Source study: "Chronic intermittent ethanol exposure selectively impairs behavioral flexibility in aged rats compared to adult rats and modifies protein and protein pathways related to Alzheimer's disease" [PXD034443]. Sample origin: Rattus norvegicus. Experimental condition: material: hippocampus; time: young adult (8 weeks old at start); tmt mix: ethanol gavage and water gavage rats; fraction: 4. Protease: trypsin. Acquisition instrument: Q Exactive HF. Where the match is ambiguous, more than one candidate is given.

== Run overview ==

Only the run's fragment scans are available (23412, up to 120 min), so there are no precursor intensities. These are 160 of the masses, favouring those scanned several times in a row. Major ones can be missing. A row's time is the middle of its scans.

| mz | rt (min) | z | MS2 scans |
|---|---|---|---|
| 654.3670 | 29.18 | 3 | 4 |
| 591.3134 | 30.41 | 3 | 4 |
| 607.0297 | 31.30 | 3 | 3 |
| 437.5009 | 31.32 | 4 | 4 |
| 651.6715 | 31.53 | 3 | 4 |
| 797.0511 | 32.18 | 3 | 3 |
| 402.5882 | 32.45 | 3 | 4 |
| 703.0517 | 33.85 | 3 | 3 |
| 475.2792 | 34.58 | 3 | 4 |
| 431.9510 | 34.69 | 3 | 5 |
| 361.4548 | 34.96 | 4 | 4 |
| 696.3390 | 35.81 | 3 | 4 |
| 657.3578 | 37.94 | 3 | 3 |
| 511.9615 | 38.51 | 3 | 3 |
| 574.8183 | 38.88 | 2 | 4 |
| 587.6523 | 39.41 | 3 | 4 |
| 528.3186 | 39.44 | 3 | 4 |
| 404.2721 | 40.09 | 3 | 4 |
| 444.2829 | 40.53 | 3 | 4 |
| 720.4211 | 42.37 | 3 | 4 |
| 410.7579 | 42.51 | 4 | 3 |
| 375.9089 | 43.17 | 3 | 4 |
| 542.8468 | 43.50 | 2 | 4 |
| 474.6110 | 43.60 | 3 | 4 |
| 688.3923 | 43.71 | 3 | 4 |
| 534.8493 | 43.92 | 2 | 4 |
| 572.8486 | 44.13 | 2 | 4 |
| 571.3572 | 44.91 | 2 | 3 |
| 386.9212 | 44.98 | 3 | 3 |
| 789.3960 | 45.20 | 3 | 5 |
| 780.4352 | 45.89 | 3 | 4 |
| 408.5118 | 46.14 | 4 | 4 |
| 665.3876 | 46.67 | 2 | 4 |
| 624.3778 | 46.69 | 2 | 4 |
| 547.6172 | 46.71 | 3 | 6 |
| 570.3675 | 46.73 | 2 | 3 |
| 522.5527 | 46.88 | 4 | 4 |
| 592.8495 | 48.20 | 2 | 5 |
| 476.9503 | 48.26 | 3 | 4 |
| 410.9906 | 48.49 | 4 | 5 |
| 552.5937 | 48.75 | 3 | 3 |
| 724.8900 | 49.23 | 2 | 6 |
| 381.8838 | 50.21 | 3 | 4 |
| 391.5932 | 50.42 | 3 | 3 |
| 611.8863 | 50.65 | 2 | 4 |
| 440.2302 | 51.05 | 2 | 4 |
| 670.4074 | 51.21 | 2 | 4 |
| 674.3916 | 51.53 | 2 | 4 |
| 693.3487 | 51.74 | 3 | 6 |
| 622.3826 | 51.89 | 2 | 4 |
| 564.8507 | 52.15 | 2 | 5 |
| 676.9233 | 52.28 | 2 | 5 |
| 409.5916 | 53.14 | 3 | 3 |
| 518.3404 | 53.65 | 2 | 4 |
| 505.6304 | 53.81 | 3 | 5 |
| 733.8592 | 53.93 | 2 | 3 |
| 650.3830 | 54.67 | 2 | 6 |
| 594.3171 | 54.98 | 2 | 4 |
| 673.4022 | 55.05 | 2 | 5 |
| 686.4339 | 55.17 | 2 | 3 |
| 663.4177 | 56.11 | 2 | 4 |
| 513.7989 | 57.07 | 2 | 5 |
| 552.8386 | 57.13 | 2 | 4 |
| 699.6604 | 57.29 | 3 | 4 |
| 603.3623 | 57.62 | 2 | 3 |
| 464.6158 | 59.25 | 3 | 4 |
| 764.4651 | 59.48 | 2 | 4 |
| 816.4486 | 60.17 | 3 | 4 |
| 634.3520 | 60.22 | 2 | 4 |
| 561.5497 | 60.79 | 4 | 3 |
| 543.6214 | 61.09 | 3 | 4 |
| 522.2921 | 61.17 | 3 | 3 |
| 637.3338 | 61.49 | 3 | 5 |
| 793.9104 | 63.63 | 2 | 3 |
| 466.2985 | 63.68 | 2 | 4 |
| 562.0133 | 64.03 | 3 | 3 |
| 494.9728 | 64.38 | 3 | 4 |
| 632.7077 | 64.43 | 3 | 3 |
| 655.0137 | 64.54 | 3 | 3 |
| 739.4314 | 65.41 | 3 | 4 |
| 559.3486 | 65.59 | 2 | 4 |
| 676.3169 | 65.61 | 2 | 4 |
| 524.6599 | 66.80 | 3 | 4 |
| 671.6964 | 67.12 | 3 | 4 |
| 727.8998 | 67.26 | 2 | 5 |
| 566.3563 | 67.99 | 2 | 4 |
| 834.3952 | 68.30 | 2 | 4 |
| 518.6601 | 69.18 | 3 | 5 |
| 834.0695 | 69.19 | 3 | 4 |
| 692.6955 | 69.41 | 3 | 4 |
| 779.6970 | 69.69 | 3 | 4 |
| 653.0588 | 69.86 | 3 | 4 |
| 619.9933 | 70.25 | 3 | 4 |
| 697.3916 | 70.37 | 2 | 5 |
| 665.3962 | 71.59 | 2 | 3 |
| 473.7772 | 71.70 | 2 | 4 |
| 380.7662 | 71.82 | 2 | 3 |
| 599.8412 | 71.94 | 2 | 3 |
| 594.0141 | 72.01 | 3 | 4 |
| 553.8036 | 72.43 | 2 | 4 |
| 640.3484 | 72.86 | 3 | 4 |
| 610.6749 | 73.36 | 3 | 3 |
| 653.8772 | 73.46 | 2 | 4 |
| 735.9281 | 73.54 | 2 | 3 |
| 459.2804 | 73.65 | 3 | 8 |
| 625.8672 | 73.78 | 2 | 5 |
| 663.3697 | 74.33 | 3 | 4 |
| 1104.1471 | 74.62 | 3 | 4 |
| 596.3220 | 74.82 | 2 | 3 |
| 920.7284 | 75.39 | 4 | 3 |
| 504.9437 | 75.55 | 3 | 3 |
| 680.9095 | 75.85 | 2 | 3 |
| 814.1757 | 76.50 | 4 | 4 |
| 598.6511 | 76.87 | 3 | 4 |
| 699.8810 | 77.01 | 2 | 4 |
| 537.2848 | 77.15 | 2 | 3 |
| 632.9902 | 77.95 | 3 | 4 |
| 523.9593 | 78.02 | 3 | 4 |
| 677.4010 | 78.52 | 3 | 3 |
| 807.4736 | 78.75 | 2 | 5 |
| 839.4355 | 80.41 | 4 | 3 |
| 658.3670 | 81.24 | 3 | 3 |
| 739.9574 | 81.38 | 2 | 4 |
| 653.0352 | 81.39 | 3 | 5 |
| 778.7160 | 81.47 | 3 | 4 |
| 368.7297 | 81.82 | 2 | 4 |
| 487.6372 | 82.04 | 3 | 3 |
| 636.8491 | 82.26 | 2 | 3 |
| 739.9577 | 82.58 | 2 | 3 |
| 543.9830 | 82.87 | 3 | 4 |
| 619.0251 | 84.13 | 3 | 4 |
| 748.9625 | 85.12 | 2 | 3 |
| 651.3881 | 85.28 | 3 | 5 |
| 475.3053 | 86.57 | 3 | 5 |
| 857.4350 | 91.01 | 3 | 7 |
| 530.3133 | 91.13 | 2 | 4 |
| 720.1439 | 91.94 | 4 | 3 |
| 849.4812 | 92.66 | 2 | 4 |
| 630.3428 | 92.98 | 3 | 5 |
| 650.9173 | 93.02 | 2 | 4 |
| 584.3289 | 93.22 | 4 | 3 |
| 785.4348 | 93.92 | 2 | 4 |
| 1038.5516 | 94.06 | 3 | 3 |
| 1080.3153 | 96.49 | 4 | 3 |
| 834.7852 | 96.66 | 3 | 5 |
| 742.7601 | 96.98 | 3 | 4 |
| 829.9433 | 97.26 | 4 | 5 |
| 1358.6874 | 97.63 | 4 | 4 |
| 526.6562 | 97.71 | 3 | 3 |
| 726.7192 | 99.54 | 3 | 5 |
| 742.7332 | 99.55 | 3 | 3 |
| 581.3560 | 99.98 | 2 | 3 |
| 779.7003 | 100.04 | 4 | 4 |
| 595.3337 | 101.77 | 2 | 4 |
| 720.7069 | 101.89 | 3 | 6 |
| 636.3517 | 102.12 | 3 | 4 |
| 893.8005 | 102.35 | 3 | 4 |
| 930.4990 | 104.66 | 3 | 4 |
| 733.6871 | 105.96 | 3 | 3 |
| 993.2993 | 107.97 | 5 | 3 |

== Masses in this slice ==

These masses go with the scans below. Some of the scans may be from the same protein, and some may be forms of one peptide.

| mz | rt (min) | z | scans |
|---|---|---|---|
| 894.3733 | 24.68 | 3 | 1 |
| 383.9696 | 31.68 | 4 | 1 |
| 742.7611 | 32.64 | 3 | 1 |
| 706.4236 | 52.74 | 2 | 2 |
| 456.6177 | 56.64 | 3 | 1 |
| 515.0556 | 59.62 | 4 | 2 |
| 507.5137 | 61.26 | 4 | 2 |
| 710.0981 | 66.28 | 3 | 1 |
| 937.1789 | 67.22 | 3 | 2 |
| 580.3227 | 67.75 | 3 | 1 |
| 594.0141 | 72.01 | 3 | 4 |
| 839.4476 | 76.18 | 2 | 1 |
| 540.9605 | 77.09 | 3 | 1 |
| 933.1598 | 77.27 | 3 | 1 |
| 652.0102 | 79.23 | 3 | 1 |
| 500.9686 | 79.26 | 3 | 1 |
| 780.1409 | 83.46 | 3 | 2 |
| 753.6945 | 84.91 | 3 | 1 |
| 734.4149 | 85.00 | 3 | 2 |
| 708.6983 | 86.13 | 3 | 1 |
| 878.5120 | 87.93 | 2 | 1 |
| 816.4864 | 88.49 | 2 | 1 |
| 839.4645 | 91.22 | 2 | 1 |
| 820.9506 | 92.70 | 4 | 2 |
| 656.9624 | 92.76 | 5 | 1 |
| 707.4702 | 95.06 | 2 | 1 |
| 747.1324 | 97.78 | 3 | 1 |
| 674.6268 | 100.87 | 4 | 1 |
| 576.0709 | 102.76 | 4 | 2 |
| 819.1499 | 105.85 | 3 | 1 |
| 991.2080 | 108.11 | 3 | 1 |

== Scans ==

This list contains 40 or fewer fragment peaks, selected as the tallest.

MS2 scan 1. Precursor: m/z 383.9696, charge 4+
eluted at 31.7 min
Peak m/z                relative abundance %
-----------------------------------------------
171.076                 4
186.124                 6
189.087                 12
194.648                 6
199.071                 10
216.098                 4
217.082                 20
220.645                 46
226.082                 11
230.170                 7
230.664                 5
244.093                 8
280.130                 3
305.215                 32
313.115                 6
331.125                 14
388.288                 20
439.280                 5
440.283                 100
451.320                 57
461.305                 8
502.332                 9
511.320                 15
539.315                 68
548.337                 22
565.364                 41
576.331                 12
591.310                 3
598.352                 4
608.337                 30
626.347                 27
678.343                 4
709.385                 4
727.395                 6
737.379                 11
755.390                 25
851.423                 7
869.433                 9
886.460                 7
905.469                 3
Explained peaks: 451.320 [y1], 565.364 [y2], 539.315 [b2], 626.347 [b3], 755.390 [b4], 869.433 [b5], 548.337 [y2-17], 608.337 [b3-18], 737.379 [b4-18], 851.423 [b5-18], 440.283 [a1], 511.320 [a2], 598.352 [a3], 727.395 [a4], 189.087 [internal SE-28], 199.071 [internal SE-18], 216.098 [internal EN-28], 217.082 [internal SE], 226.082 [internal EN-18], 244.093 [internal EN], 313.115 [internal SEN-18], 331.125 [internal SEN], 305.215 [cleaved tag]
Matches:
  (+304.21)-YASENVNK(+304.21), almost certain

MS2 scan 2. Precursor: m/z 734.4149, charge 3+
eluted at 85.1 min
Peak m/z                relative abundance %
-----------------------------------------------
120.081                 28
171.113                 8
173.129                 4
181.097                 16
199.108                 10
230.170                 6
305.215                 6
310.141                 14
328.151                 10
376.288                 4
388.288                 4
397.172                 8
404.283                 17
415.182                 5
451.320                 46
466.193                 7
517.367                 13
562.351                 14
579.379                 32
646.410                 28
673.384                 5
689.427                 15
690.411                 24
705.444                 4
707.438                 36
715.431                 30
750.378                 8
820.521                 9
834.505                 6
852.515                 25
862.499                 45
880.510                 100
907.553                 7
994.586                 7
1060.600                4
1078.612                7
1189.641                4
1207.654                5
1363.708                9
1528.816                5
Explained peaks: 451.320 [y1], 579.379 [y2], 707.438 [y3], 820.521 [y4], 907.553 [y5], 994.586 [y6], 404.283 [b1], 517.367 [b2], 646.410 [b3], 880.510 [b5], 1078.612 [b7], 1207.654 [b8], 562.351 [y2-17], 689.427 [y3-18], 690.411 [y3-17], 715.431 [b4-18], 862.499 [b5-18], 1060.600 [b7-18], 1189.641 [b8-18], 1363.708 [b10-18], 376.288 [a1], 852.515 [a5], 171.113 [internal PT-28], 181.097 [internal PT-18], 199.108 [internal PT], 310.141 [internal PTE-18], 328.151 [internal PTE], 415.182 [internal PTES], 120.081 [F immonium], 305.215 [cleaved tag]
Matches:
  (+304.21)-VLESFPTESSIQQK(+304.21), almost certain

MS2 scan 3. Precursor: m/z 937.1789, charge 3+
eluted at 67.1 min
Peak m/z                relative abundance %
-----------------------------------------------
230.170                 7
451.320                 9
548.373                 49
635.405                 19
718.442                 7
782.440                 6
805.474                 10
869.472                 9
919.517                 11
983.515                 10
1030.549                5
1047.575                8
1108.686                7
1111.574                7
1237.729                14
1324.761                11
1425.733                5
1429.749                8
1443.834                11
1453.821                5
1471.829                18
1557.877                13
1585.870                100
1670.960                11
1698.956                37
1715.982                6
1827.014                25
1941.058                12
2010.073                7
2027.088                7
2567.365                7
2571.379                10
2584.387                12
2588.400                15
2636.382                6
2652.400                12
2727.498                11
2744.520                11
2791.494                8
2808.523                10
Explained peaks: 451.320 [y1], 548.373 [y2], 635.405 [y3], 782.440 [y4], 869.472 [y5], 983.515 [y6], 1111.574 [y7], 1108.686 [b4], 1237.729 [b5], 1324.761 [b6], 1471.829 [b7], 1585.870 [b8], 1698.956 [b9], 1827.014 [b10], 1941.058 [b11], 718.442 [y4-64], 805.474 [y5-64], 919.517 [y6-64], 1047.575 [y7-64], 1453.821 [b7-18], 2010.073 [b12-18], 1443.834 [a7], 1557.877 [a8], 1670.960 [a9]
Matches:
  (+304.21)-LK(+304.21)EEESFNIQNSM(+15.99)SPK(+304.21), almost certain

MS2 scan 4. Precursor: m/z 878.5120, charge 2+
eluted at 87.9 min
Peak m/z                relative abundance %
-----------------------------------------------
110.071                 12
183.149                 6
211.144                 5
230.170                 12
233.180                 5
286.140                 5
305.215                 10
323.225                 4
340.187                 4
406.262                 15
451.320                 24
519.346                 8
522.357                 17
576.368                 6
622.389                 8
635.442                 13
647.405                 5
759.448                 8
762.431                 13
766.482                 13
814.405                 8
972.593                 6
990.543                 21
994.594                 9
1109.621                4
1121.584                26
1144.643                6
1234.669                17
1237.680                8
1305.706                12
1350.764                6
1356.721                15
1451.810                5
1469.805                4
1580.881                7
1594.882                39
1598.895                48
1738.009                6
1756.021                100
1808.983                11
Explained peaks: 451.320 [y1], 522.357 [y2], 635.442 [y3], 766.482 [y4], 994.594 [y6], 1109.621 [y7], 1237.680 [y9], 1350.764 [y10], 406.262 [b1], 519.346 [b2], 576.368 [b3], 647.405 [b4], 762.431 [b5], 990.543 [b7], 1121.584 [b8], 1234.669 [b9], 1305.706 [b10], 1756.021 [p], 305.215 [cleaved tag]
Matches:
  (+304.21)-TLGADDIMLAK(+304.21), almost certain

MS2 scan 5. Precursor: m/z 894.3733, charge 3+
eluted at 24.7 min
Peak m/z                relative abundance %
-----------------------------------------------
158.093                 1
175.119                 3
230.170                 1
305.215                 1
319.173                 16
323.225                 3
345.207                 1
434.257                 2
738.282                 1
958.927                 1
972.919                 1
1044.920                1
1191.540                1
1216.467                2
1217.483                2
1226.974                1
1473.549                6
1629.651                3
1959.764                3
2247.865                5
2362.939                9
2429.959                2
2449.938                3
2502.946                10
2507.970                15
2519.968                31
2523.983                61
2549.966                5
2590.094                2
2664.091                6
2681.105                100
Explained peaks: 175.119 [y1], 319.173 [y3], 738.282 [y7], 1216.467 [y12], 1473.549 [y14], 1629.651 [y15], 1959.764 [y19], 2247.865 [y21], 434.257 [b1], 2362.939 [b19], 158.093 [y1-17], 1191.540 [b8-17], 2681.105 [p], 305.215 [cleaved tag]
Matches:
  (+304.21)-EC(+57.02)QGGSERPC(+57.02)SGNGYC(+57.02)SGDGSR, highly likely

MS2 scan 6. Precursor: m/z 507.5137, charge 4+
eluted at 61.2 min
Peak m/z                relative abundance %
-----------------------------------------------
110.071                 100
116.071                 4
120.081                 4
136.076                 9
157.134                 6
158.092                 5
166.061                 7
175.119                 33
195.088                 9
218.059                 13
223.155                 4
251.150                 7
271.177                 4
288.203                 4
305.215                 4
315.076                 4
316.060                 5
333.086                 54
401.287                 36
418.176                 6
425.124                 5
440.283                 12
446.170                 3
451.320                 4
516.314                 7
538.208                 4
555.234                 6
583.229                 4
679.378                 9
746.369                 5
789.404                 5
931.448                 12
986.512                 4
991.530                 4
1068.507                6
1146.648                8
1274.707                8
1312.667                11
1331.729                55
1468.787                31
Explained peaks: 175.119 [y1], 288.203 [y2], 401.287 [y3], 516.314 [y4], 679.378 [y5], 158.092 [y1-17], 271.177 [y2-17], 333.086 [internal C(+57.02)GD], 446.170 [internal C(+57.02)GDI], 110.071 [H immonium], 136.076 [Y immonium], 305.215 [cleaved tag]
Matches:
  (+304.21)-IC(+57.02)GDIHGQYYDLLR, highly likely

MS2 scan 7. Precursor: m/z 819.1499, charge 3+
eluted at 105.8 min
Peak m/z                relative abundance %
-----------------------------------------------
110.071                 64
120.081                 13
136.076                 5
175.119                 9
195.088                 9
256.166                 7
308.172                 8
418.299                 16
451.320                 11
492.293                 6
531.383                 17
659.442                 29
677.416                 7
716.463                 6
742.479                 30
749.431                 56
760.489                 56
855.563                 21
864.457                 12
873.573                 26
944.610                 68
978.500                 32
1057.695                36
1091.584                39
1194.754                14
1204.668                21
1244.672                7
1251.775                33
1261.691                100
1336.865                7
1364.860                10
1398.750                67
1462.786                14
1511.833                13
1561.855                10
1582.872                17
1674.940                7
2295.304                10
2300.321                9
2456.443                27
Explained peaks: 175.119 [y1], 492.293 [y4], 749.431 [y7], 864.457 [y8], 978.500 [y9], 1091.584 [y10], 1204.668 [y11], 1261.691 [y12], 1398.750 [y13], 1511.833 [y14], 1582.872 [y15], 418.299 [b1], 531.383 [b2], 659.442 [b3], 760.489 [b4], 873.573 [b5], 944.610 [b6], 1057.695 [b7], 1194.754 [b8], 1251.775 [b9], 1364.860 [b10], 1244.672 [y12-17], 742.479 [b4-18], 855.563 [b5-18], 1336.865 [a10], 195.088 [internal HG], 308.172 [internal LHG], 110.071 [H immonium], 120.081 [F immonium]
Matches:
  (+304.21)-LLQTIALHGLLNDGTVGIFR, almost certain

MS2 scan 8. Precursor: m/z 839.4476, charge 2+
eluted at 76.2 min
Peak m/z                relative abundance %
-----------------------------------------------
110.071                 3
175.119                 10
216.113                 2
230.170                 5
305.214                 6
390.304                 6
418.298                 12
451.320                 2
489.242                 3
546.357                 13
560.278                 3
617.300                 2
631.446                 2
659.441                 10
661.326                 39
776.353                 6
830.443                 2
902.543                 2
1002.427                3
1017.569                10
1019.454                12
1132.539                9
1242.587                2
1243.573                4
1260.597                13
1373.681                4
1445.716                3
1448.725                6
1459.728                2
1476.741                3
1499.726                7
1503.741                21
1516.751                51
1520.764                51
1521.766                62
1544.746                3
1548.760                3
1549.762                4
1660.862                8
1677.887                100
Explained peaks: no assignments
Matches: not identified

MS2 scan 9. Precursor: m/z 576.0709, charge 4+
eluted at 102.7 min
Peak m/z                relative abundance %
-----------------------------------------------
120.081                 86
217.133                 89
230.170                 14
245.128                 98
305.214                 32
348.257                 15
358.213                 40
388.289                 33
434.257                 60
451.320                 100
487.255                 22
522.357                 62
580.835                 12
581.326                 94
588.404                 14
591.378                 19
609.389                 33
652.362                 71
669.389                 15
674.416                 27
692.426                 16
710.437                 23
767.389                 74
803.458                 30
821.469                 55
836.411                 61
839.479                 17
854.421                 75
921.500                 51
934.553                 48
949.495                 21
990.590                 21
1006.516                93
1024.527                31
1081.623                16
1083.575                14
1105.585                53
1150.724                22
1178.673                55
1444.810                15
Explained peaks: 451.320 [y1], 522.357 [y2], 609.389 [y3], 692.426 [y4], 821.469 [y5], 934.553 [y6], 1081.623 [y7], 1178.673 [y8], 434.257 [b1], 581.326 [b2], 652.362 [b3], 767.389 [b4], 854.421 [b5], 1024.527 [b7], 591.378 [y3-18], 674.416 [y4-18], 803.458 [y5-18], 580.835 [y8-18^2], 836.411 [b5-18], 949.495 [b6-18], 1006.516 [b7-18], 1105.585 [b8-18], 217.133 [internal PF-28], 245.128 [internal PF], 358.213 [internal PFL], 487.255 [internal PFLE], 120.081 [F immonium], 305.214 [cleaved tag]
Matches:
  (+304.21)-EFADSLGVPFLET(-18.01)SAK(+304.21), about even
  (+304.21)-EFADSLGVPFLE(-18.01)TSAK(+304.21), less likely
  (+304.21)-EFADSLGVPFLETS(-18.01)AK(+304.21), less likely

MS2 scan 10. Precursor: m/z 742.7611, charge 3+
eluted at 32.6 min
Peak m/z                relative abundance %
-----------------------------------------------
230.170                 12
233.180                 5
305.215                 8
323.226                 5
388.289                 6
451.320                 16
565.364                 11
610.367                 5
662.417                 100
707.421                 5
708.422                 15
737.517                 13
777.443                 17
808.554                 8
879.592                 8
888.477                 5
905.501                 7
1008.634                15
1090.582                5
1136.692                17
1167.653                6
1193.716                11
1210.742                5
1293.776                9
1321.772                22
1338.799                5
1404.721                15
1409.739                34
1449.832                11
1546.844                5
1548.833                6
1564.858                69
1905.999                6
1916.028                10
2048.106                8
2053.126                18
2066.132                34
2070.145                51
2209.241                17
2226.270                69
Explained peaks: 451.320 [y1], 565.364 [y2], 662.417 [y3], 777.443 [y4], 905.501 [y5], 1090.582 [y7], 737.517 [b1], 808.554 [b2], 879.592 [b3], 1008.634 [b4], 1136.692 [b5], 1193.716 [b6], 1321.772 [b7], 1449.832 [b8], 1564.858 [b9], 888.477 [b11^2], 1546.844 [b9-18], 1293.776 [a7], 2226.270 [p], 305.215 [cleaved tag]
Matches:
  (+304.21)-K(+304.21)AAEQGQQDPNK(+304.21), almost certain

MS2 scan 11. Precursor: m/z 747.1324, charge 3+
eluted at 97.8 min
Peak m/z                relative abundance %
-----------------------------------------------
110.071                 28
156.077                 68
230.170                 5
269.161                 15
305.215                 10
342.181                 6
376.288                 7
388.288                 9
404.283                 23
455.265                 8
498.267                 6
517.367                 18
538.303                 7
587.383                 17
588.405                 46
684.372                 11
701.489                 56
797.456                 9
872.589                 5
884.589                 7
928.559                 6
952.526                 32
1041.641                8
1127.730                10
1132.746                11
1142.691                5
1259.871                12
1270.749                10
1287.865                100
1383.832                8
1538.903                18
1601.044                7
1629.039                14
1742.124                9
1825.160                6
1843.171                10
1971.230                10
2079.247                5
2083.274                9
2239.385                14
Explained peaks: 156.077 [y1], 269.161 [y2], 498.267 [y4], 952.526 [y8], 1538.903 [y11], 404.283 [b1], 517.367 [b2], 588.405 [b3], 701.489 [b4], 1287.865 [b7], 1629.039 [b10], 1742.124 [b11], 1843.171 [b12], 1971.230 [b13], 1825.160 [b12-18], 376.288 [a1], 1259.871 [a7], 1601.044 [a10], 2239.385 [p], 342.181 [internal PPF], 455.265 [internal PPFL], 587.383 [internal PGK(+304.21)], 684.372 [internal PPFLTQ], 928.559 [internal PGK(+304.21)PPF], 110.071 [H immonium], 305.215 [cleaved tag]
Matches:
  (+304.21)-VLALPGK(+304.21)PPFLTQLH, almost certain

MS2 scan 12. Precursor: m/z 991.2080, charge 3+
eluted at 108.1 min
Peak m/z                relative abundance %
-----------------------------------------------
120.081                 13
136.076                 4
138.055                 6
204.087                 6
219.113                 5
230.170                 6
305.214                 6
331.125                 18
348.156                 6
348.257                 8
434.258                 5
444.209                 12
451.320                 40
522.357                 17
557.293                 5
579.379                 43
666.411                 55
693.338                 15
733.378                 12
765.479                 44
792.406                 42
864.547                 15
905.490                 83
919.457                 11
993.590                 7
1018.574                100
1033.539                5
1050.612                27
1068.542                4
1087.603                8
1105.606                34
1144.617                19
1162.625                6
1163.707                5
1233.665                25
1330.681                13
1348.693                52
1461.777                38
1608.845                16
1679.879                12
Explained peaks: 451.320 [y1], 522.357 [y2], 579.379 [y3], 666.411 [y4], 765.479 [y5], 864.547 [y6], 993.590 [y7], 1050.612 [y8], 434.258 [b1], 693.338 [b4], 792.406 [b5], 905.490 [b6], 1018.574 [b7], 1105.606 [b8], 1162.625 [b9], 1233.665 [b10], 1348.693 [b11], 1461.777 [b12], 1608.845 [b13], 1679.879 [b14], 1087.603 [b8-18], 1144.617 [b9-18], 1330.681 [b11-18], 219.113 [internal FA], 331.125 [internal SGAD], 348.156 [internal FAE], 120.081 [F immonium], 305.214 [cleaved tag]
Matches:
  (+304.21)-ESGDVLLSGADIFAELGEVVSGAK(+304.21), almost certain

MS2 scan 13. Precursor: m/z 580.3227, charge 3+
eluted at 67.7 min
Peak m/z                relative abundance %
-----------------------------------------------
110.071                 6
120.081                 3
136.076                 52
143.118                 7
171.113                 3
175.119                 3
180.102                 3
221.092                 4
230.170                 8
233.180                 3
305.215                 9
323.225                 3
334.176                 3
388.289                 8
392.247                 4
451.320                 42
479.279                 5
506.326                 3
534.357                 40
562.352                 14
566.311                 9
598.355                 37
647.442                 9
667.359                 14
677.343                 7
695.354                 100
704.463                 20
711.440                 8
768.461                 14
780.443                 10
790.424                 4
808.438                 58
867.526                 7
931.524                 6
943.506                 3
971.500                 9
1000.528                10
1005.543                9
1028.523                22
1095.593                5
Explained peaks: 451.320 [y1], 598.355 [y2], 711.440 [y3], 768.461 [y4], 931.524 [y5], 392.247 [b1], 479.279 [b2], 566.311 [b3], 695.354 [b4], 808.438 [b5], 971.500 [b6], 1028.523 [b7], 534.357 [y2-64], 647.442 [y3-64], 704.463 [y4-64], 867.526 [y5-64], 677.343 [b4-18], 790.424 [b5-18], 667.359 [a4], 780.443 [a5], 943.506 [a6], 1000.528 [a7], 143.118 [internal GL-28], 171.113 [internal GL], 221.092 [internal YG], 334.176 [internal IYG], 136.076 [Y immonium], 305.215 [cleaved tag]
Matches:
  (+304.21)-SSSEIYGLM(+15.99)K(+304.21), almost certain

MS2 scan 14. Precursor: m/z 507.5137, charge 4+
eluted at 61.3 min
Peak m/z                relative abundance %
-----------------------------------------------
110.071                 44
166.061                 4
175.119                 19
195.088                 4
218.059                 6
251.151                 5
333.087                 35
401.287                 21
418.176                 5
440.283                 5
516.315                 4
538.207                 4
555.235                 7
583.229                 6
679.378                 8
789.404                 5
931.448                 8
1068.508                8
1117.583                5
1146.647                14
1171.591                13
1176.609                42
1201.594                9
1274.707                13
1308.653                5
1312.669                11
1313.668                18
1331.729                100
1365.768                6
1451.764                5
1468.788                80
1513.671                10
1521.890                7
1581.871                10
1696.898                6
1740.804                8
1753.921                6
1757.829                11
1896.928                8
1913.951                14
The same precursor as scan 6 and at about the same time. Shared peaks include scan 6's y1, y3, y4 and y5.
Explained peaks: 175.119 [y1], 401.287 [y3], 516.315 [y4], 679.378 [y5], 110.071 [H immonium]
Matches:
  (+304.21)-IC(+57.02)GDIHGQYYDLLR, highly likely

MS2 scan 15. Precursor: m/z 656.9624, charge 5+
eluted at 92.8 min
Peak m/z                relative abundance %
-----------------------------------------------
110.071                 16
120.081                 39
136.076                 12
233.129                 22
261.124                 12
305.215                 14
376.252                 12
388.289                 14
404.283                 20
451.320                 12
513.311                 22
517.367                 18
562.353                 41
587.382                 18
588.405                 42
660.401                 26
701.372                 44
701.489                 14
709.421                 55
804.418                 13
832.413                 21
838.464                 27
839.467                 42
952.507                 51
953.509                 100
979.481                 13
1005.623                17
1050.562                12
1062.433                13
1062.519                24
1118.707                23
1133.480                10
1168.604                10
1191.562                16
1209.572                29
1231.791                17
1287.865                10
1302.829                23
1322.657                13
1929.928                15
Compared with scan 11, the neutral mass is about 1041.40 Da heavier. The peaks in common include scan 11's b1, b2, b3, b4 and b7.
Explained peaks: 404.283 [b1], 517.367 [b2], 588.405 [b3], 701.489 [b4], 1287.865 [b7], 1133.480 [y9-64], 1929.928 [y16-64], 110.071 [H immonium], 120.081 [F immonium], 305.215 [cleaved tag]
Matches:
  (+304.21)-VLALPGK(+304.21)PPFLTQLHSC(+57.02)FQTM(+15.99)DR, about even

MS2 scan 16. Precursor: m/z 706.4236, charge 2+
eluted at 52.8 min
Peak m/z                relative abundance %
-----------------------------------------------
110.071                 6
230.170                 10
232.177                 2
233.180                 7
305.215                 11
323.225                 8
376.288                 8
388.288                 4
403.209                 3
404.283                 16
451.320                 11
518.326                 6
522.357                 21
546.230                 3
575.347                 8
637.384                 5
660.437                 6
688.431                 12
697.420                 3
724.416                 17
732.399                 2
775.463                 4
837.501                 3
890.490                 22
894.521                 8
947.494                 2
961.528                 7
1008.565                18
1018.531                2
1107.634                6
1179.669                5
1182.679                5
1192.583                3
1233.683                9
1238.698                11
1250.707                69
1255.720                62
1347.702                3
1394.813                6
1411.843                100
Explained peaks: 451.320 [y1], 522.357 [y2], 637.384 [y3], 724.416 [y4], 837.501 [y5], 894.521 [y6], 1008.565 [y7], 404.283 [b1], 518.326 [b2], 575.347 [b3], 688.431 [b4], 775.463 [b5], 890.490 [b6], 961.528 [b7], 376.288 [a1], 660.437 [a4], 697.420 [p-18^2], 1411.843 [p], 305.215 [cleaved tag]
Matches:
  (+304.21)-VNGISDAK(+304.21), almost certain

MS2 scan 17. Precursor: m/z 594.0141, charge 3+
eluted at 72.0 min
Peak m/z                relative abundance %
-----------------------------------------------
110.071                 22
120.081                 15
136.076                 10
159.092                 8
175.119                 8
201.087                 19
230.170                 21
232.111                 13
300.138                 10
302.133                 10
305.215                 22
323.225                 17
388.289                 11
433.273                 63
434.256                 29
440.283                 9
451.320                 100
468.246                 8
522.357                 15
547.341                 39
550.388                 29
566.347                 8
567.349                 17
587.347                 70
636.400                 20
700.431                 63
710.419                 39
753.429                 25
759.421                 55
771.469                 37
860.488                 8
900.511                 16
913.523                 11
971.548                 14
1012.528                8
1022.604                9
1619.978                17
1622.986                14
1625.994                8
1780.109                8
Explained peaks: 451.320 [y1], 550.388 [y2], 710.419 [y3], 433.273 [b1], 587.347 [b3], 700.431 [b4], 771.469 [b5], 900.511 [b6], 971.548 [b7], 201.087 [internal AE], 468.246 [internal PGLAE], 305.215 [cleaved tag]
Matches:
  (+304.21)-QPGLAEAVC(+57.02)VK(+304.21), almost certain

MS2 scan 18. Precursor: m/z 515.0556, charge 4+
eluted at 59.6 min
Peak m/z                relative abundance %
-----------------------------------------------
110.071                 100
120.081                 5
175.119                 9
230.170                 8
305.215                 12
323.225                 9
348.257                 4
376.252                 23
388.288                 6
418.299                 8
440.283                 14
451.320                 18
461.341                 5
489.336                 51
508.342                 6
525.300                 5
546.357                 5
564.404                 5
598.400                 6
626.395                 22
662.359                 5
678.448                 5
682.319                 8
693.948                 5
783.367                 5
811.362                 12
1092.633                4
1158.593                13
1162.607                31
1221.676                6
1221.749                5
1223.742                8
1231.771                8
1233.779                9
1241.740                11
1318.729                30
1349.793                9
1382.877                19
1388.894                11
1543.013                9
Explained peaks: 175.119 [y1], 1092.633 [y6], 1221.676 [y7], 1318.729 [y8], 376.252 [b1], 489.336 [b2], 626.395 [b3], 348.257 [a1], 461.341 [a2], 598.400 [a3], 110.071 [H immonium], 305.215 [cleaved tag]
Matches:
  (+304.21)-AIHLPEQLK(+304.21)EDR, almost certain

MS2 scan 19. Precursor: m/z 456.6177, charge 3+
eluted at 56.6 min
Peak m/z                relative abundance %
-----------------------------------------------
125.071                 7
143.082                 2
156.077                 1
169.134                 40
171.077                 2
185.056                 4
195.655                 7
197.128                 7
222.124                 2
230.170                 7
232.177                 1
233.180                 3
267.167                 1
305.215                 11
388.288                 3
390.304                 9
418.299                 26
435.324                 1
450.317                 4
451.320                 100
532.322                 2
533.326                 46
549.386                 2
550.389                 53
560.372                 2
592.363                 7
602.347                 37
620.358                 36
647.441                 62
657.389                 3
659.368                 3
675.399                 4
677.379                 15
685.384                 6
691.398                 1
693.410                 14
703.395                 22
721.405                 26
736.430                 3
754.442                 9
Explained peaks: 451.320 [y1], 550.389 [y2], 647.441 [y3], 418.299 [b1], 533.326 [b2], 620.358 [b3], 721.405 [b4], 602.347 [b3-18], 703.395 [b4-18], 390.304 [a1], 592.363 [a3], 693.410 [a4], 169.134 [internal PV-28], 197.128 [internal PV], 305.215 [cleaved tag]
Matches:
  (+304.21)-IDSTPVK(+304.21), almost certain

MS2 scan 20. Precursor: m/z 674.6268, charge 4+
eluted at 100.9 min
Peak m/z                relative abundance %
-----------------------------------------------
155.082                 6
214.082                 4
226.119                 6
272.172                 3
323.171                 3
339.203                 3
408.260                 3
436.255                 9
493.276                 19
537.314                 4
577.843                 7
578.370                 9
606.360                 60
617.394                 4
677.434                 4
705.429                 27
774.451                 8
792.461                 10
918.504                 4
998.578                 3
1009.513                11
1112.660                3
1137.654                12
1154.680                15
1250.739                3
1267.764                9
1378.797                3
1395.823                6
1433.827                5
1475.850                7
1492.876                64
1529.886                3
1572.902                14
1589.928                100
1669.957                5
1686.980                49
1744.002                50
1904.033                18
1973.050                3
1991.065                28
Explained peaks: 272.172 [y2], 1154.680 [y10], 577.843 [y10^2], 1267.764 [y11], 1395.823 [y12], 1492.876 [y13], 1589.928 [y14], 1686.980 [y15], 1744.002 [y16], 1904.033 [y17], 1991.065 [y18], 436.255 [b1], 493.276 [b2], 606.360 [b3], 705.429 [b4], 792.461 [b5], 1009.513 [b7], 1137.654 [y10-17], 1250.739 [y11-17], 1378.797 [y12-17], 1475.850 [y13-17], 1572.902 [y14-17], 1669.957 [y15-17], 1973.050 [y18-18], 774.451 [b5-18], 408.260 [a1], 578.370 [a3], 677.434 [a4], 155.082 [internal GP], 226.119 [internal PQ], 323.171 [internal PPQ], 339.203 [internal PQL]
Matches:
  (+304.21)-MGLVSC(+57.02)GPPPQLPLAQIFGRPR, almost certain

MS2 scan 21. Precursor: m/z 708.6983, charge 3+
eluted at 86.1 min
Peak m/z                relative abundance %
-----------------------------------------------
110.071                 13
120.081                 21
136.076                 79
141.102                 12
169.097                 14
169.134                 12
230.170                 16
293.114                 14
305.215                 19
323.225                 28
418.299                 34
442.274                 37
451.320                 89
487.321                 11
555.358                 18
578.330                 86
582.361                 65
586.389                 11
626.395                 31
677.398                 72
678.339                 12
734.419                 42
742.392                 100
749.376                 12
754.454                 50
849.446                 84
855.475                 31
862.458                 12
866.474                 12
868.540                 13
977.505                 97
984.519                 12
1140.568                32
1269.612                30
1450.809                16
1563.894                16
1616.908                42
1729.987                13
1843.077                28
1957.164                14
Explained peaks: 451.320 [y1], 582.361 [y2], 742.392 [y3], 855.475 [y4], 984.519 [y5], 418.299 [b1], 578.330 [b2], 677.398 [b3], 734.419 [b4], 849.446 [b5], 977.505 [b6], 1140.568 [b7], 1269.612 [b8], 293.114 [internal YE], 136.076 [Y immonium], 305.215 [cleaved tag]
Matches:
  (+304.21)-LC(+57.02)VGDQYEIC(+57.02)MK(+304.21), almost certain

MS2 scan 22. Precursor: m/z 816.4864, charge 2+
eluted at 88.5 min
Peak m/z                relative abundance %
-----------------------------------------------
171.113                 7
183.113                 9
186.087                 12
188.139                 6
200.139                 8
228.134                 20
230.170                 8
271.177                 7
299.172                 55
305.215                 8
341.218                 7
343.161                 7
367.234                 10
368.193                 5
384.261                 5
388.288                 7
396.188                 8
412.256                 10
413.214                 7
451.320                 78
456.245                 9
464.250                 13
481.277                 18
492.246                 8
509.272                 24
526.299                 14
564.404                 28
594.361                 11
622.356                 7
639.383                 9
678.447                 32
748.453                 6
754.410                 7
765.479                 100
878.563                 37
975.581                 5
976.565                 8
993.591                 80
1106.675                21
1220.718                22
Explained peaks: 451.320 [y1], 564.404 [y2], 678.447 [y3], 765.479 [y4], 878.563 [y5], 993.591 [y6], 1106.675 [y7], 1220.718 [y8], 171.113 [b2], 299.172 [b3], 412.256 [b4], 526.299 [b5], 639.383 [b6], 754.410 [b7], 748.453 [y4-17], 975.581 [y6-18], 976.565 [y6-17], 509.272 [b5-17], 622.356 [b6-17], 271.177 [a3], 384.261 [a4], 186.087 [internal GQ], 200.139 [internal LN-28], 228.134 [internal LN], 341.218 [internal LNI], 343.161 [internal NID], 413.214 [internal GQLN], 456.245 [internal LNID], 305.215 [cleaved tag]
Matches:
  LGQLNIDISNIK(+304.21), almost certain

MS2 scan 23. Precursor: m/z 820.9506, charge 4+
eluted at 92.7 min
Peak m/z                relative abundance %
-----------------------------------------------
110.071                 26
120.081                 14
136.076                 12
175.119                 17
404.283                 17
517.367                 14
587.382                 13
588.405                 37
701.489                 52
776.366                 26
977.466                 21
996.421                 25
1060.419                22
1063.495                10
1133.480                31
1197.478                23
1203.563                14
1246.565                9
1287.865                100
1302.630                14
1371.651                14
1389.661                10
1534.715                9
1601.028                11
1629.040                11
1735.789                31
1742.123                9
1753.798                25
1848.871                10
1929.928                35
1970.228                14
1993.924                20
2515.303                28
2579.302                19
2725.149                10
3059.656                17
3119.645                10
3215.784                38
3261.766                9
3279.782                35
Against scan 11, this peptide measures about 1041.40 Da heavier. Shared peaks include that scan's b1, b2, b3, b4, b7, b10 and b11. Moved by the same mass: that scan's y1 to 1197.478 (y9 here), y8 to 1993.924 (y16 here).
Explained peaks: 175.119 [y1], 1060.419 [y8], 1197.478 [y9], 1993.924 [y16], 404.283 [b1], 517.367 [b2], 588.405 [b3], 701.489 [b4], 1287.865 [b7], 1629.040 [b10], 1742.123 [b11], 996.421 [y8-64], 1133.480 [y9-64], 1246.565 [y10-64], 1929.928 [y16-64], 587.382 [internal PGK(+304.21)], 110.071 [H immonium], 120.081 [F immonium]
Matches:
  (+304.21)-VLALPGK(+304.21)PPFLTQLHSC(+57.02)FQTM(+15.99)DR, highly likely

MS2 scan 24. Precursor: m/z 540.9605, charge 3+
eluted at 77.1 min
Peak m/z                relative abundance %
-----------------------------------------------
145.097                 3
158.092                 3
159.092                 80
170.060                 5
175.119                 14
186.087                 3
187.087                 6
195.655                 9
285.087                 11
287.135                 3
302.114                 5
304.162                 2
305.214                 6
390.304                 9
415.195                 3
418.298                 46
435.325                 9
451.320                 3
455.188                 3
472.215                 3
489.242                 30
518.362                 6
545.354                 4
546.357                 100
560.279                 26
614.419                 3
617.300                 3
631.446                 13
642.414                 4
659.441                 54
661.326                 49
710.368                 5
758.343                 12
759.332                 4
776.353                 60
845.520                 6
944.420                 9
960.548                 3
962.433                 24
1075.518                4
Explained peaks: 175.119 [y1], 304.162 [y2], 489.242 [y4], 560.279 [y5], 661.326 [y6], 776.353 [y7], 962.433 [y8], 1075.518 [y9], 418.298 [b1], 546.357 [b2], 659.441 [b3], 845.520 [b4], 960.548 [b5], 158.092 [y1-17], 287.135 [y2-17], 415.195 [y3-17], 472.215 [y4-17], 758.343 [y7-18], 759.332 [y7-17], 944.420 [y8-18], 642.414 [b3-17], 390.304 [a1], 518.362 [a2], 631.446 [a3], 186.087 [internal GQ], 302.114 [internal WD], 159.092 [W immonium], 305.214 [cleaved tag]
Matches:
  (+304.21)-LQIWDTAGQER, about even
  (+304.21)-LQLWDTAGQER, less likely
  (+304.21)-IQIWDTAGQER, less likely

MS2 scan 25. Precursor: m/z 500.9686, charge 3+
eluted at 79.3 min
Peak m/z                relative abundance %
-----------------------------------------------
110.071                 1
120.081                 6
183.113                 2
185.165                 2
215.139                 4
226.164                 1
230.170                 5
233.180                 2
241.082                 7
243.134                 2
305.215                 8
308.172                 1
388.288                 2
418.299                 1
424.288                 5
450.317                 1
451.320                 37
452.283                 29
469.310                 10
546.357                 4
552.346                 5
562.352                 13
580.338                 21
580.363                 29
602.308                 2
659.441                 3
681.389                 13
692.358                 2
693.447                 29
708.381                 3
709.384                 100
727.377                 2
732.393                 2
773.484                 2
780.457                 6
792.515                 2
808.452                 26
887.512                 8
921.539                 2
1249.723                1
Explained peaks: 451.320 [y1], 226.164 [y1^2], 580.363 [y2], 693.447 [y3], 792.515 [y4], 452.283 [b1], 580.338 [b2], 709.384 [b3], 808.452 [b4], 921.539 [b5], 562.352 [y2-18], 692.358 [b3-17], 424.288 [a1], 552.346 [a2], 681.389 [a3], 780.457 [a4], 215.139 [internal LE-28], 243.134 [internal LE], 120.081 [F immonium], 305.215 [cleaved tag]
Matches:
  (+304.21)-FQEVLEK(+304.21), almost certain

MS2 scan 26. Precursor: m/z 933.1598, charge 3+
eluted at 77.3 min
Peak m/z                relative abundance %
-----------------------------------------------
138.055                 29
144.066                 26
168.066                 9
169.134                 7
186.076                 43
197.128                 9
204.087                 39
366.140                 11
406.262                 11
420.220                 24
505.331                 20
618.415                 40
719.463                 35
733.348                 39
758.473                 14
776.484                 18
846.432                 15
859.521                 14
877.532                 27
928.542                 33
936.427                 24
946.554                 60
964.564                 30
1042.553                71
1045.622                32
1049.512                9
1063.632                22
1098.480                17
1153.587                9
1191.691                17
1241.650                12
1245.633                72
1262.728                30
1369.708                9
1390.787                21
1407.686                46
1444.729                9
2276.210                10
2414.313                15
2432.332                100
Explained peaks: 420.220 [y4], 733.348 [y7], 846.432 [y8], 1042.553 [y10], 1241.650 [y12], 1369.708 [y13], 406.262 [b1], 505.331 [b2], 618.415 [b3], 719.463 [b4], 776.484 [b5], 877.532 [b6], 964.564 [b7], 1063.632 [b8], 1191.691 [b9], 1262.728 [b10], 1390.787 [b11], 1153.587 [y11-17], 758.473 [b5-18], 859.521 [b6-18], 946.554 [b7-18], 1045.622 [b8-18], 138.055 [HexNAc fragment], 144.066 [HexNAc fragment], 168.066 [HexNAc-2H2O], 186.076 [HexNAc-H2O], 204.087 [HexNAc], 366.140 [HexHexNAc], 2432.332 [Y0], 169.134 [internal PV-28], 197.128 [internal PV]
Matches:
  (+304.21)-TVLTGTSVQAQPVLPTDSASR, carrying O-linked sugar of composition HexNAc1Hex1 (+365.132 Da) at an undetermined site, highly likely

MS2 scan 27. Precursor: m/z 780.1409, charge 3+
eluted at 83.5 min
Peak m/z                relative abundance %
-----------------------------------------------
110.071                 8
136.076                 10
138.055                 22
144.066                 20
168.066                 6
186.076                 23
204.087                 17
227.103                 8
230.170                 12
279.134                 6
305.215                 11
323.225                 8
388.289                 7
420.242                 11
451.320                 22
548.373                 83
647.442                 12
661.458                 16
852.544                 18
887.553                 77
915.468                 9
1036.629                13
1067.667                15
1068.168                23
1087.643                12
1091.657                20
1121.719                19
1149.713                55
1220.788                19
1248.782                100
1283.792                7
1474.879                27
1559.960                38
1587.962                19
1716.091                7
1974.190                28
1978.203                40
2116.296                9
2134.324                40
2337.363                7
Explained peaks: 451.320 [y1], 548.373 [y2], 661.458 [y3], 887.553 [y5], 1283.792 [y9], 1716.091 [y10], 420.242 [b1], 852.544 [b2], 1036.629 [b4], 1149.713 [b5], 1248.782 [b6], 1474.879 [b8], 1587.962 [b9], 1121.719 [a5], 1220.788 [a6], 1559.960 [a9], 138.055 [HexNAc fragment], 144.066 [HexNAc fragment], 168.066 [HexNAc-2H2O], 186.076 [HexNAc-H2O], 204.087 [HexNAc], 1068.168 [Y0^2], 227.103 [internal PE], 305.215 [cleaved tag]
Matches:
  (+304.21)-DK(+304.21)PS(+203.08)LVPELPK(+304.21), highly likely

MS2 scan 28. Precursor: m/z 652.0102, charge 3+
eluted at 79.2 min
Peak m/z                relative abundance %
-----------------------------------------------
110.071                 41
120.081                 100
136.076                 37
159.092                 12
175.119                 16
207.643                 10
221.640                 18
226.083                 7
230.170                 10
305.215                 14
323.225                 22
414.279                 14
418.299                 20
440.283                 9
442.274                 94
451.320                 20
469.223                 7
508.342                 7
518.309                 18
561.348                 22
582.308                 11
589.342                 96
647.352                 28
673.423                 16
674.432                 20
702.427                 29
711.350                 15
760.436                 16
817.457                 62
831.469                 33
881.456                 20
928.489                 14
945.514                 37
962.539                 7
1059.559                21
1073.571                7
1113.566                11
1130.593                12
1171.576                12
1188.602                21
Explained peaks: 175.119 [y1], 469.223 [y3], 582.308 [y4], 711.350 [y5], 881.456 [y7], 442.274 [b1], 221.640 [b1^2], 589.342 [b2], 702.427 [b3], 831.469 [b4], 945.514 [b5], 1073.571 [b6], 1130.593 [b7], 518.309 [y4-64], 647.352 [y5-64], 760.436 [y6-64], 817.457 [y7-64], 1059.559 [y9-64], 1188.602 [y10-64], 928.489 [b5-17], 1113.566 [b7-17], 414.279 [a1], 561.348 [a2], 674.432 [a3], 110.071 [H immonium], 120.081 [F immonium], 305.215 [cleaved tag]
Matches:
  (+304.21)-HFIENQGLELFM(+15.99)R, almost certain

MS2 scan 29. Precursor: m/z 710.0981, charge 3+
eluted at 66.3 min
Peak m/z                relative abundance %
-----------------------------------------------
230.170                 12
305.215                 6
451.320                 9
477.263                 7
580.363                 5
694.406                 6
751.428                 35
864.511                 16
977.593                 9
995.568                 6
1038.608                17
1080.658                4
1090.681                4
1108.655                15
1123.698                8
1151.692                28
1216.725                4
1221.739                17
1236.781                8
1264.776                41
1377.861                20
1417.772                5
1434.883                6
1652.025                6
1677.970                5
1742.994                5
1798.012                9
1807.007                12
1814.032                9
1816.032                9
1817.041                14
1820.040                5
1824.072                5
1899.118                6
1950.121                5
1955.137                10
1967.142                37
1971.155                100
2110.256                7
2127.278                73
Explained peaks: 451.320 [y1], 580.363 [y2], 694.406 [y3], 751.428 [y4], 864.511 [y5], 977.593 [y6], 1090.681 [y7], 1652.025 [y9], 477.263 [b2], 1038.608 [b4], 1151.692 [b5], 1264.776 [b6], 1377.861 [b7], 1434.883 [b8], 1677.970 [b10], 1123.698 [a5], 1236.781 [a6], 305.215 [cleaved tag]
Matches:
  (+304.21)-GDK(+304.21)ELLIGNEK(+304.21), almost certain

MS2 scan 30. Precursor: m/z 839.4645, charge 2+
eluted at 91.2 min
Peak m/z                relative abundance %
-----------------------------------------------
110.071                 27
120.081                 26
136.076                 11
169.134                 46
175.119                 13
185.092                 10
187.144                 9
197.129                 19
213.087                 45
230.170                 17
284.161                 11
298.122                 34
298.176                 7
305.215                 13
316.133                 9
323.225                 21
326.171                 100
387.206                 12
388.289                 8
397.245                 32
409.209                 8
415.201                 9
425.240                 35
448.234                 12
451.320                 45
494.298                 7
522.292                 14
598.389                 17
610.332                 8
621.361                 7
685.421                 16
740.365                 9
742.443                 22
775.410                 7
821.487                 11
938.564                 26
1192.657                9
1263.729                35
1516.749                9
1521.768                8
Explained peaks: 451.320 [y1], 598.389 [y2], 685.421 [y3], 742.443 [y4], 938.564 [y6], 1263.729 [y9], 316.133 [b3], 415.201 [b4], 740.365 [b7], 821.487 [y5-18], 298.122 [b3-18], 387.206 [a4], 284.161 [internal SPV], 326.171 [internal PDL], 409.209 [internal PVPD], 425.240 [internal VPDL], 522.292 [internal PVPDL], 621.361 [internal PVPDLV], 120.081 [F immonium], 305.215 [cleaved tag]
Matches:
  MSPVPDLVPGSFK(+304.21), almost certain

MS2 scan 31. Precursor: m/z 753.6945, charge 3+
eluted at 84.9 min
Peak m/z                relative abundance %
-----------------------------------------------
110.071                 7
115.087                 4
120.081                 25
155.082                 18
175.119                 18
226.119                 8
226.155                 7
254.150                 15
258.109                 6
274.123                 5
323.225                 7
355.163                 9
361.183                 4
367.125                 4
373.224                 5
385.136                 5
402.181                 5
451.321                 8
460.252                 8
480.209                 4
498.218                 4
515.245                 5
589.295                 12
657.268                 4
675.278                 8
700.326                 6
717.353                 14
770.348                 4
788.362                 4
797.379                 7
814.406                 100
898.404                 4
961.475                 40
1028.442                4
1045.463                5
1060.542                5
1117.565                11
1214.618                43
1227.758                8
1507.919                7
Explained peaks: 175.119 [y1], 361.183 [y3], 460.252 [y4], 589.295 [y5], 717.353 [y6], 814.406 [y7], 961.475 [y8], 1060.542 [y9], 1117.565 [y10], 1214.618 [y11], 515.245 [b5], 675.278 [b6], 788.362 [b7], 1045.463 [b9], 700.326 [y6-17], 797.379 [y7-17], 385.136 [b4-17], 498.218 [b5-17], 657.268 [b6-18], 770.348 [b7-18], 898.404 [b8-18], 1028.442 [b9-17], 155.082 [internal PG], 226.119 [internal PQ], 254.150 [internal PGV], 258.109 [internal QE], 274.123 [internal LC(+57.02)], 355.163 [internal QEP], 402.181 [internal C(+57.02)LQ], 120.081 [F immonium]
Matches:
  QDGTLC(+57.02)LQEPGVFPQEVADR, almost certain

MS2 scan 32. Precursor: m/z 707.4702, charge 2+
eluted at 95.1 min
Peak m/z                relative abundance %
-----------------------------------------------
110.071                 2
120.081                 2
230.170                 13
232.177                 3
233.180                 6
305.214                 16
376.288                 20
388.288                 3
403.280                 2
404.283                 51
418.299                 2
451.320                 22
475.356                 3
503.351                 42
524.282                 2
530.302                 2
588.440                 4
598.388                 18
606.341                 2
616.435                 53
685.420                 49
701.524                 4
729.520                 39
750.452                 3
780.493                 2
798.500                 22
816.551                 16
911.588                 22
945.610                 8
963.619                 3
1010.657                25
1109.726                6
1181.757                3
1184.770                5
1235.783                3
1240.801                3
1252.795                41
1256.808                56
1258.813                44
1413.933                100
Explained peaks: 451.320 [y1], 598.388 [y2], 685.420 [y3], 798.500 [y4], 911.588 [y5], 1010.657 [y6], 404.283 [b1], 503.351 [b2], 616.435 [b3], 729.520 [b4], 816.551 [b5], 963.619 [b6], 780.493 [y4-18], 945.610 [b6-18], 376.288 [a1], 475.356 [a2], 588.440 [a3], 701.524 [a4], 1413.933 [p], 120.081 [F immonium], 305.214 [cleaved tag]
Matches:
  (+304.21)-VVLISFK(+304.21), almost certain

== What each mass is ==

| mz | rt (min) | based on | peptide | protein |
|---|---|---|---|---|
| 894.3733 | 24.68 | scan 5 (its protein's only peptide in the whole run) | (+304.21)-EC(+57.02)QGGSERPC(+57.02)SGNGYC(+57.02)SGDGSR | Creld2 (rests on one peptide) |
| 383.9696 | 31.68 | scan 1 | (+304.21)-YASENVNK(+304.21) | Rab1b (or a close relative) |
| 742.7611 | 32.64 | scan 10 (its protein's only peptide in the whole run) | (+304.21)-K(+304.21)AAEQGQQDPNK(+304.21) | Apbb2 (rests on one peptide) |
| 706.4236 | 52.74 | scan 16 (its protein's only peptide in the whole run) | (+304.21)-VNGISDAK(+304.21) | Aadat (rests on one peptide) |
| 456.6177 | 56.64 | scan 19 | (+304.21)-IDSTPVK(+304.21) | Rab1b |
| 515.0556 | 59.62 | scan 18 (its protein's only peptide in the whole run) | (+304.21)-AIHLPEQLK(+304.21)EDR | Tex10 (rests on one peptide) |
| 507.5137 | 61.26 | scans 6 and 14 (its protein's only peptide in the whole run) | (+304.21)-IC(+57.02)GDIHGQYYDLLR | Ppp1cc (or a close relative) (rests on one peptide) |
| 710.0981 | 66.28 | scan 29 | (+304.21)-GDK(+304.21)ELLIGNEK(+304.21) | Fga |
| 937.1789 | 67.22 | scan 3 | (+304.21)-LK(+304.21)EEESFNIQNSM(+15.99)SPK(+304.21) | Cspg5 |
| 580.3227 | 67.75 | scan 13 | (+304.21)-SSSEIYGLM(+15.99)K(+304.21) | Gk |
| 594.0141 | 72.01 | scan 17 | (+304.21)-QPGLAEAVC(+57.02)VK(+304.21) | Ripor1 |
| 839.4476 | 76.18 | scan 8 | not assigned | - |
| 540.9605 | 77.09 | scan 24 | (+304.21)-LQIWDTAGQER (I or L uncertain) | Rab1b (or a close relative) |
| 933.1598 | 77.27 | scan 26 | (+304.21)-TVLTGTSVQAQPVLPTDSASR with O-linked sugar of composition HexNAc1Hex1 (+365.132 Da); the site is not settled | Bcan |
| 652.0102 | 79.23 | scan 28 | (+304.21)-HFIENQGLELFM(+15.99)R | Zyg11b |
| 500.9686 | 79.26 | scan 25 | (+304.21)-FQEVLEK(+304.21) | Tcp11l1 |
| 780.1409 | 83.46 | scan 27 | (+304.21)-DK(+304.21)PS(+203.08)LVPELPK(+304.21) | Cspg5 |
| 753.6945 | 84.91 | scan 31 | QDGTLC(+57.02)LQEPGVFPQEVADR | Zyg11b |
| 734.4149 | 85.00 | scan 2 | (+304.21)-VLESFPTESSIQQK(+304.21) | Zyg11b |
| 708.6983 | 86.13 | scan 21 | (+304.21)-LC(+57.02)VGDQYEIC(+57.02)MK(+304.21) | Ripor1 |
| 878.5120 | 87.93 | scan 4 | (+304.21)-TLGADDIMLAK(+304.21) | Phka1 |
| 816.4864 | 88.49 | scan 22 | LGQLNIDISNIK(+304.21) | Gk |
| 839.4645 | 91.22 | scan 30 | MSPVPDLVPGSFK(+304.21) | Fga |
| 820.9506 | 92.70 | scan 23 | (+304.21)-VLALPGK(+304.21)PPFLTQLHSC(+57.02)FQTM(+15.99)DR | Prkcb |
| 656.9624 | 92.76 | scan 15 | (+304.21)-VLALPGK(+304.21)PPFLTQLHSC(+57.02)FQTM(+15.99)DR (uncertain) | Prkcb, if the peptide is right |
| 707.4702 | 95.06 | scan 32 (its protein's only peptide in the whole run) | (+304.21)-VVLISFK(+304.21) | Cptp (rests on one peptide) |
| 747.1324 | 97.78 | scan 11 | (+304.21)-VLALPGK(+304.21)PPFLTQLH | Prkcb |
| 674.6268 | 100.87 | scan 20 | (+304.21)-MGLVSC(+57.02)GPPPQLPLAQIFGRPR | Bcan |
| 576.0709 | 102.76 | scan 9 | (+304.21)-EFADSLGVPFLET(-18.01)SAK(+304.21) (site uncertain) | Rab1b |
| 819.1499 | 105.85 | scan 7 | (+304.21)-LLQTIALHGLLNDGTVGIFR | Zyg11b |
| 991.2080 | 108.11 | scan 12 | (+304.21)-ESGDVLLSGADIFAELGEVVSGAK(+304.21) | Crym |

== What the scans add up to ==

- Scans 1, 9, 19 and 24: 4 peptides of Ras-related protein Rab-1B (Rab1b, P10536). These scans cover residues 59-69, 109-116, 138-153 and 188-194 of its 201 residues. 2 of the peptides could also come from a close relative.
- Scans 2, 7, 28 and 31: 4 peptides of Zyg-11 family member B, cell cycle regulator (Zyg11b, F1M8P2). These scans cover residues 38-77 and 534-560 of its 744 residues.
- Scans 3 and 27: 2 peptides of Chondroitin sulfate proteoglycan 5 (Cspg5, Q9ERQ6). These scans cover residues 165-175 and 535-550 of its 571 residues.
- Scans 11 and 23: 2 peptides of Protein kinase C beta type (Prkcb, P68403). These scans cover residues 393-415 of its 671 residues. Scan 15 may belong here too.
- Scans 13 and 22: 2 peptides of Glycerol kinase (Gk, Q63060). These scans cover residues 75-86 and 235-244 of its 559 residues.
- Scans 17 and 21: 2 peptides of Rho family-interacting cell polarization regulator 1 (Ripor1, Q4FZU8). These scans cover residues 218-229 and 1002-1012 of its 1217 residues.
- Scans 20 and 26: 2 peptides of Brevican core protein (Bcan, P55068). These scans cover residues 594-614 and 786-807 of its 883 residues.
- Scans 29 and 30: 2 peptides of Fibrinogen alpha chain (Fga, P06399). These scans cover residues 227-239 and 381-391 of its 782 residues.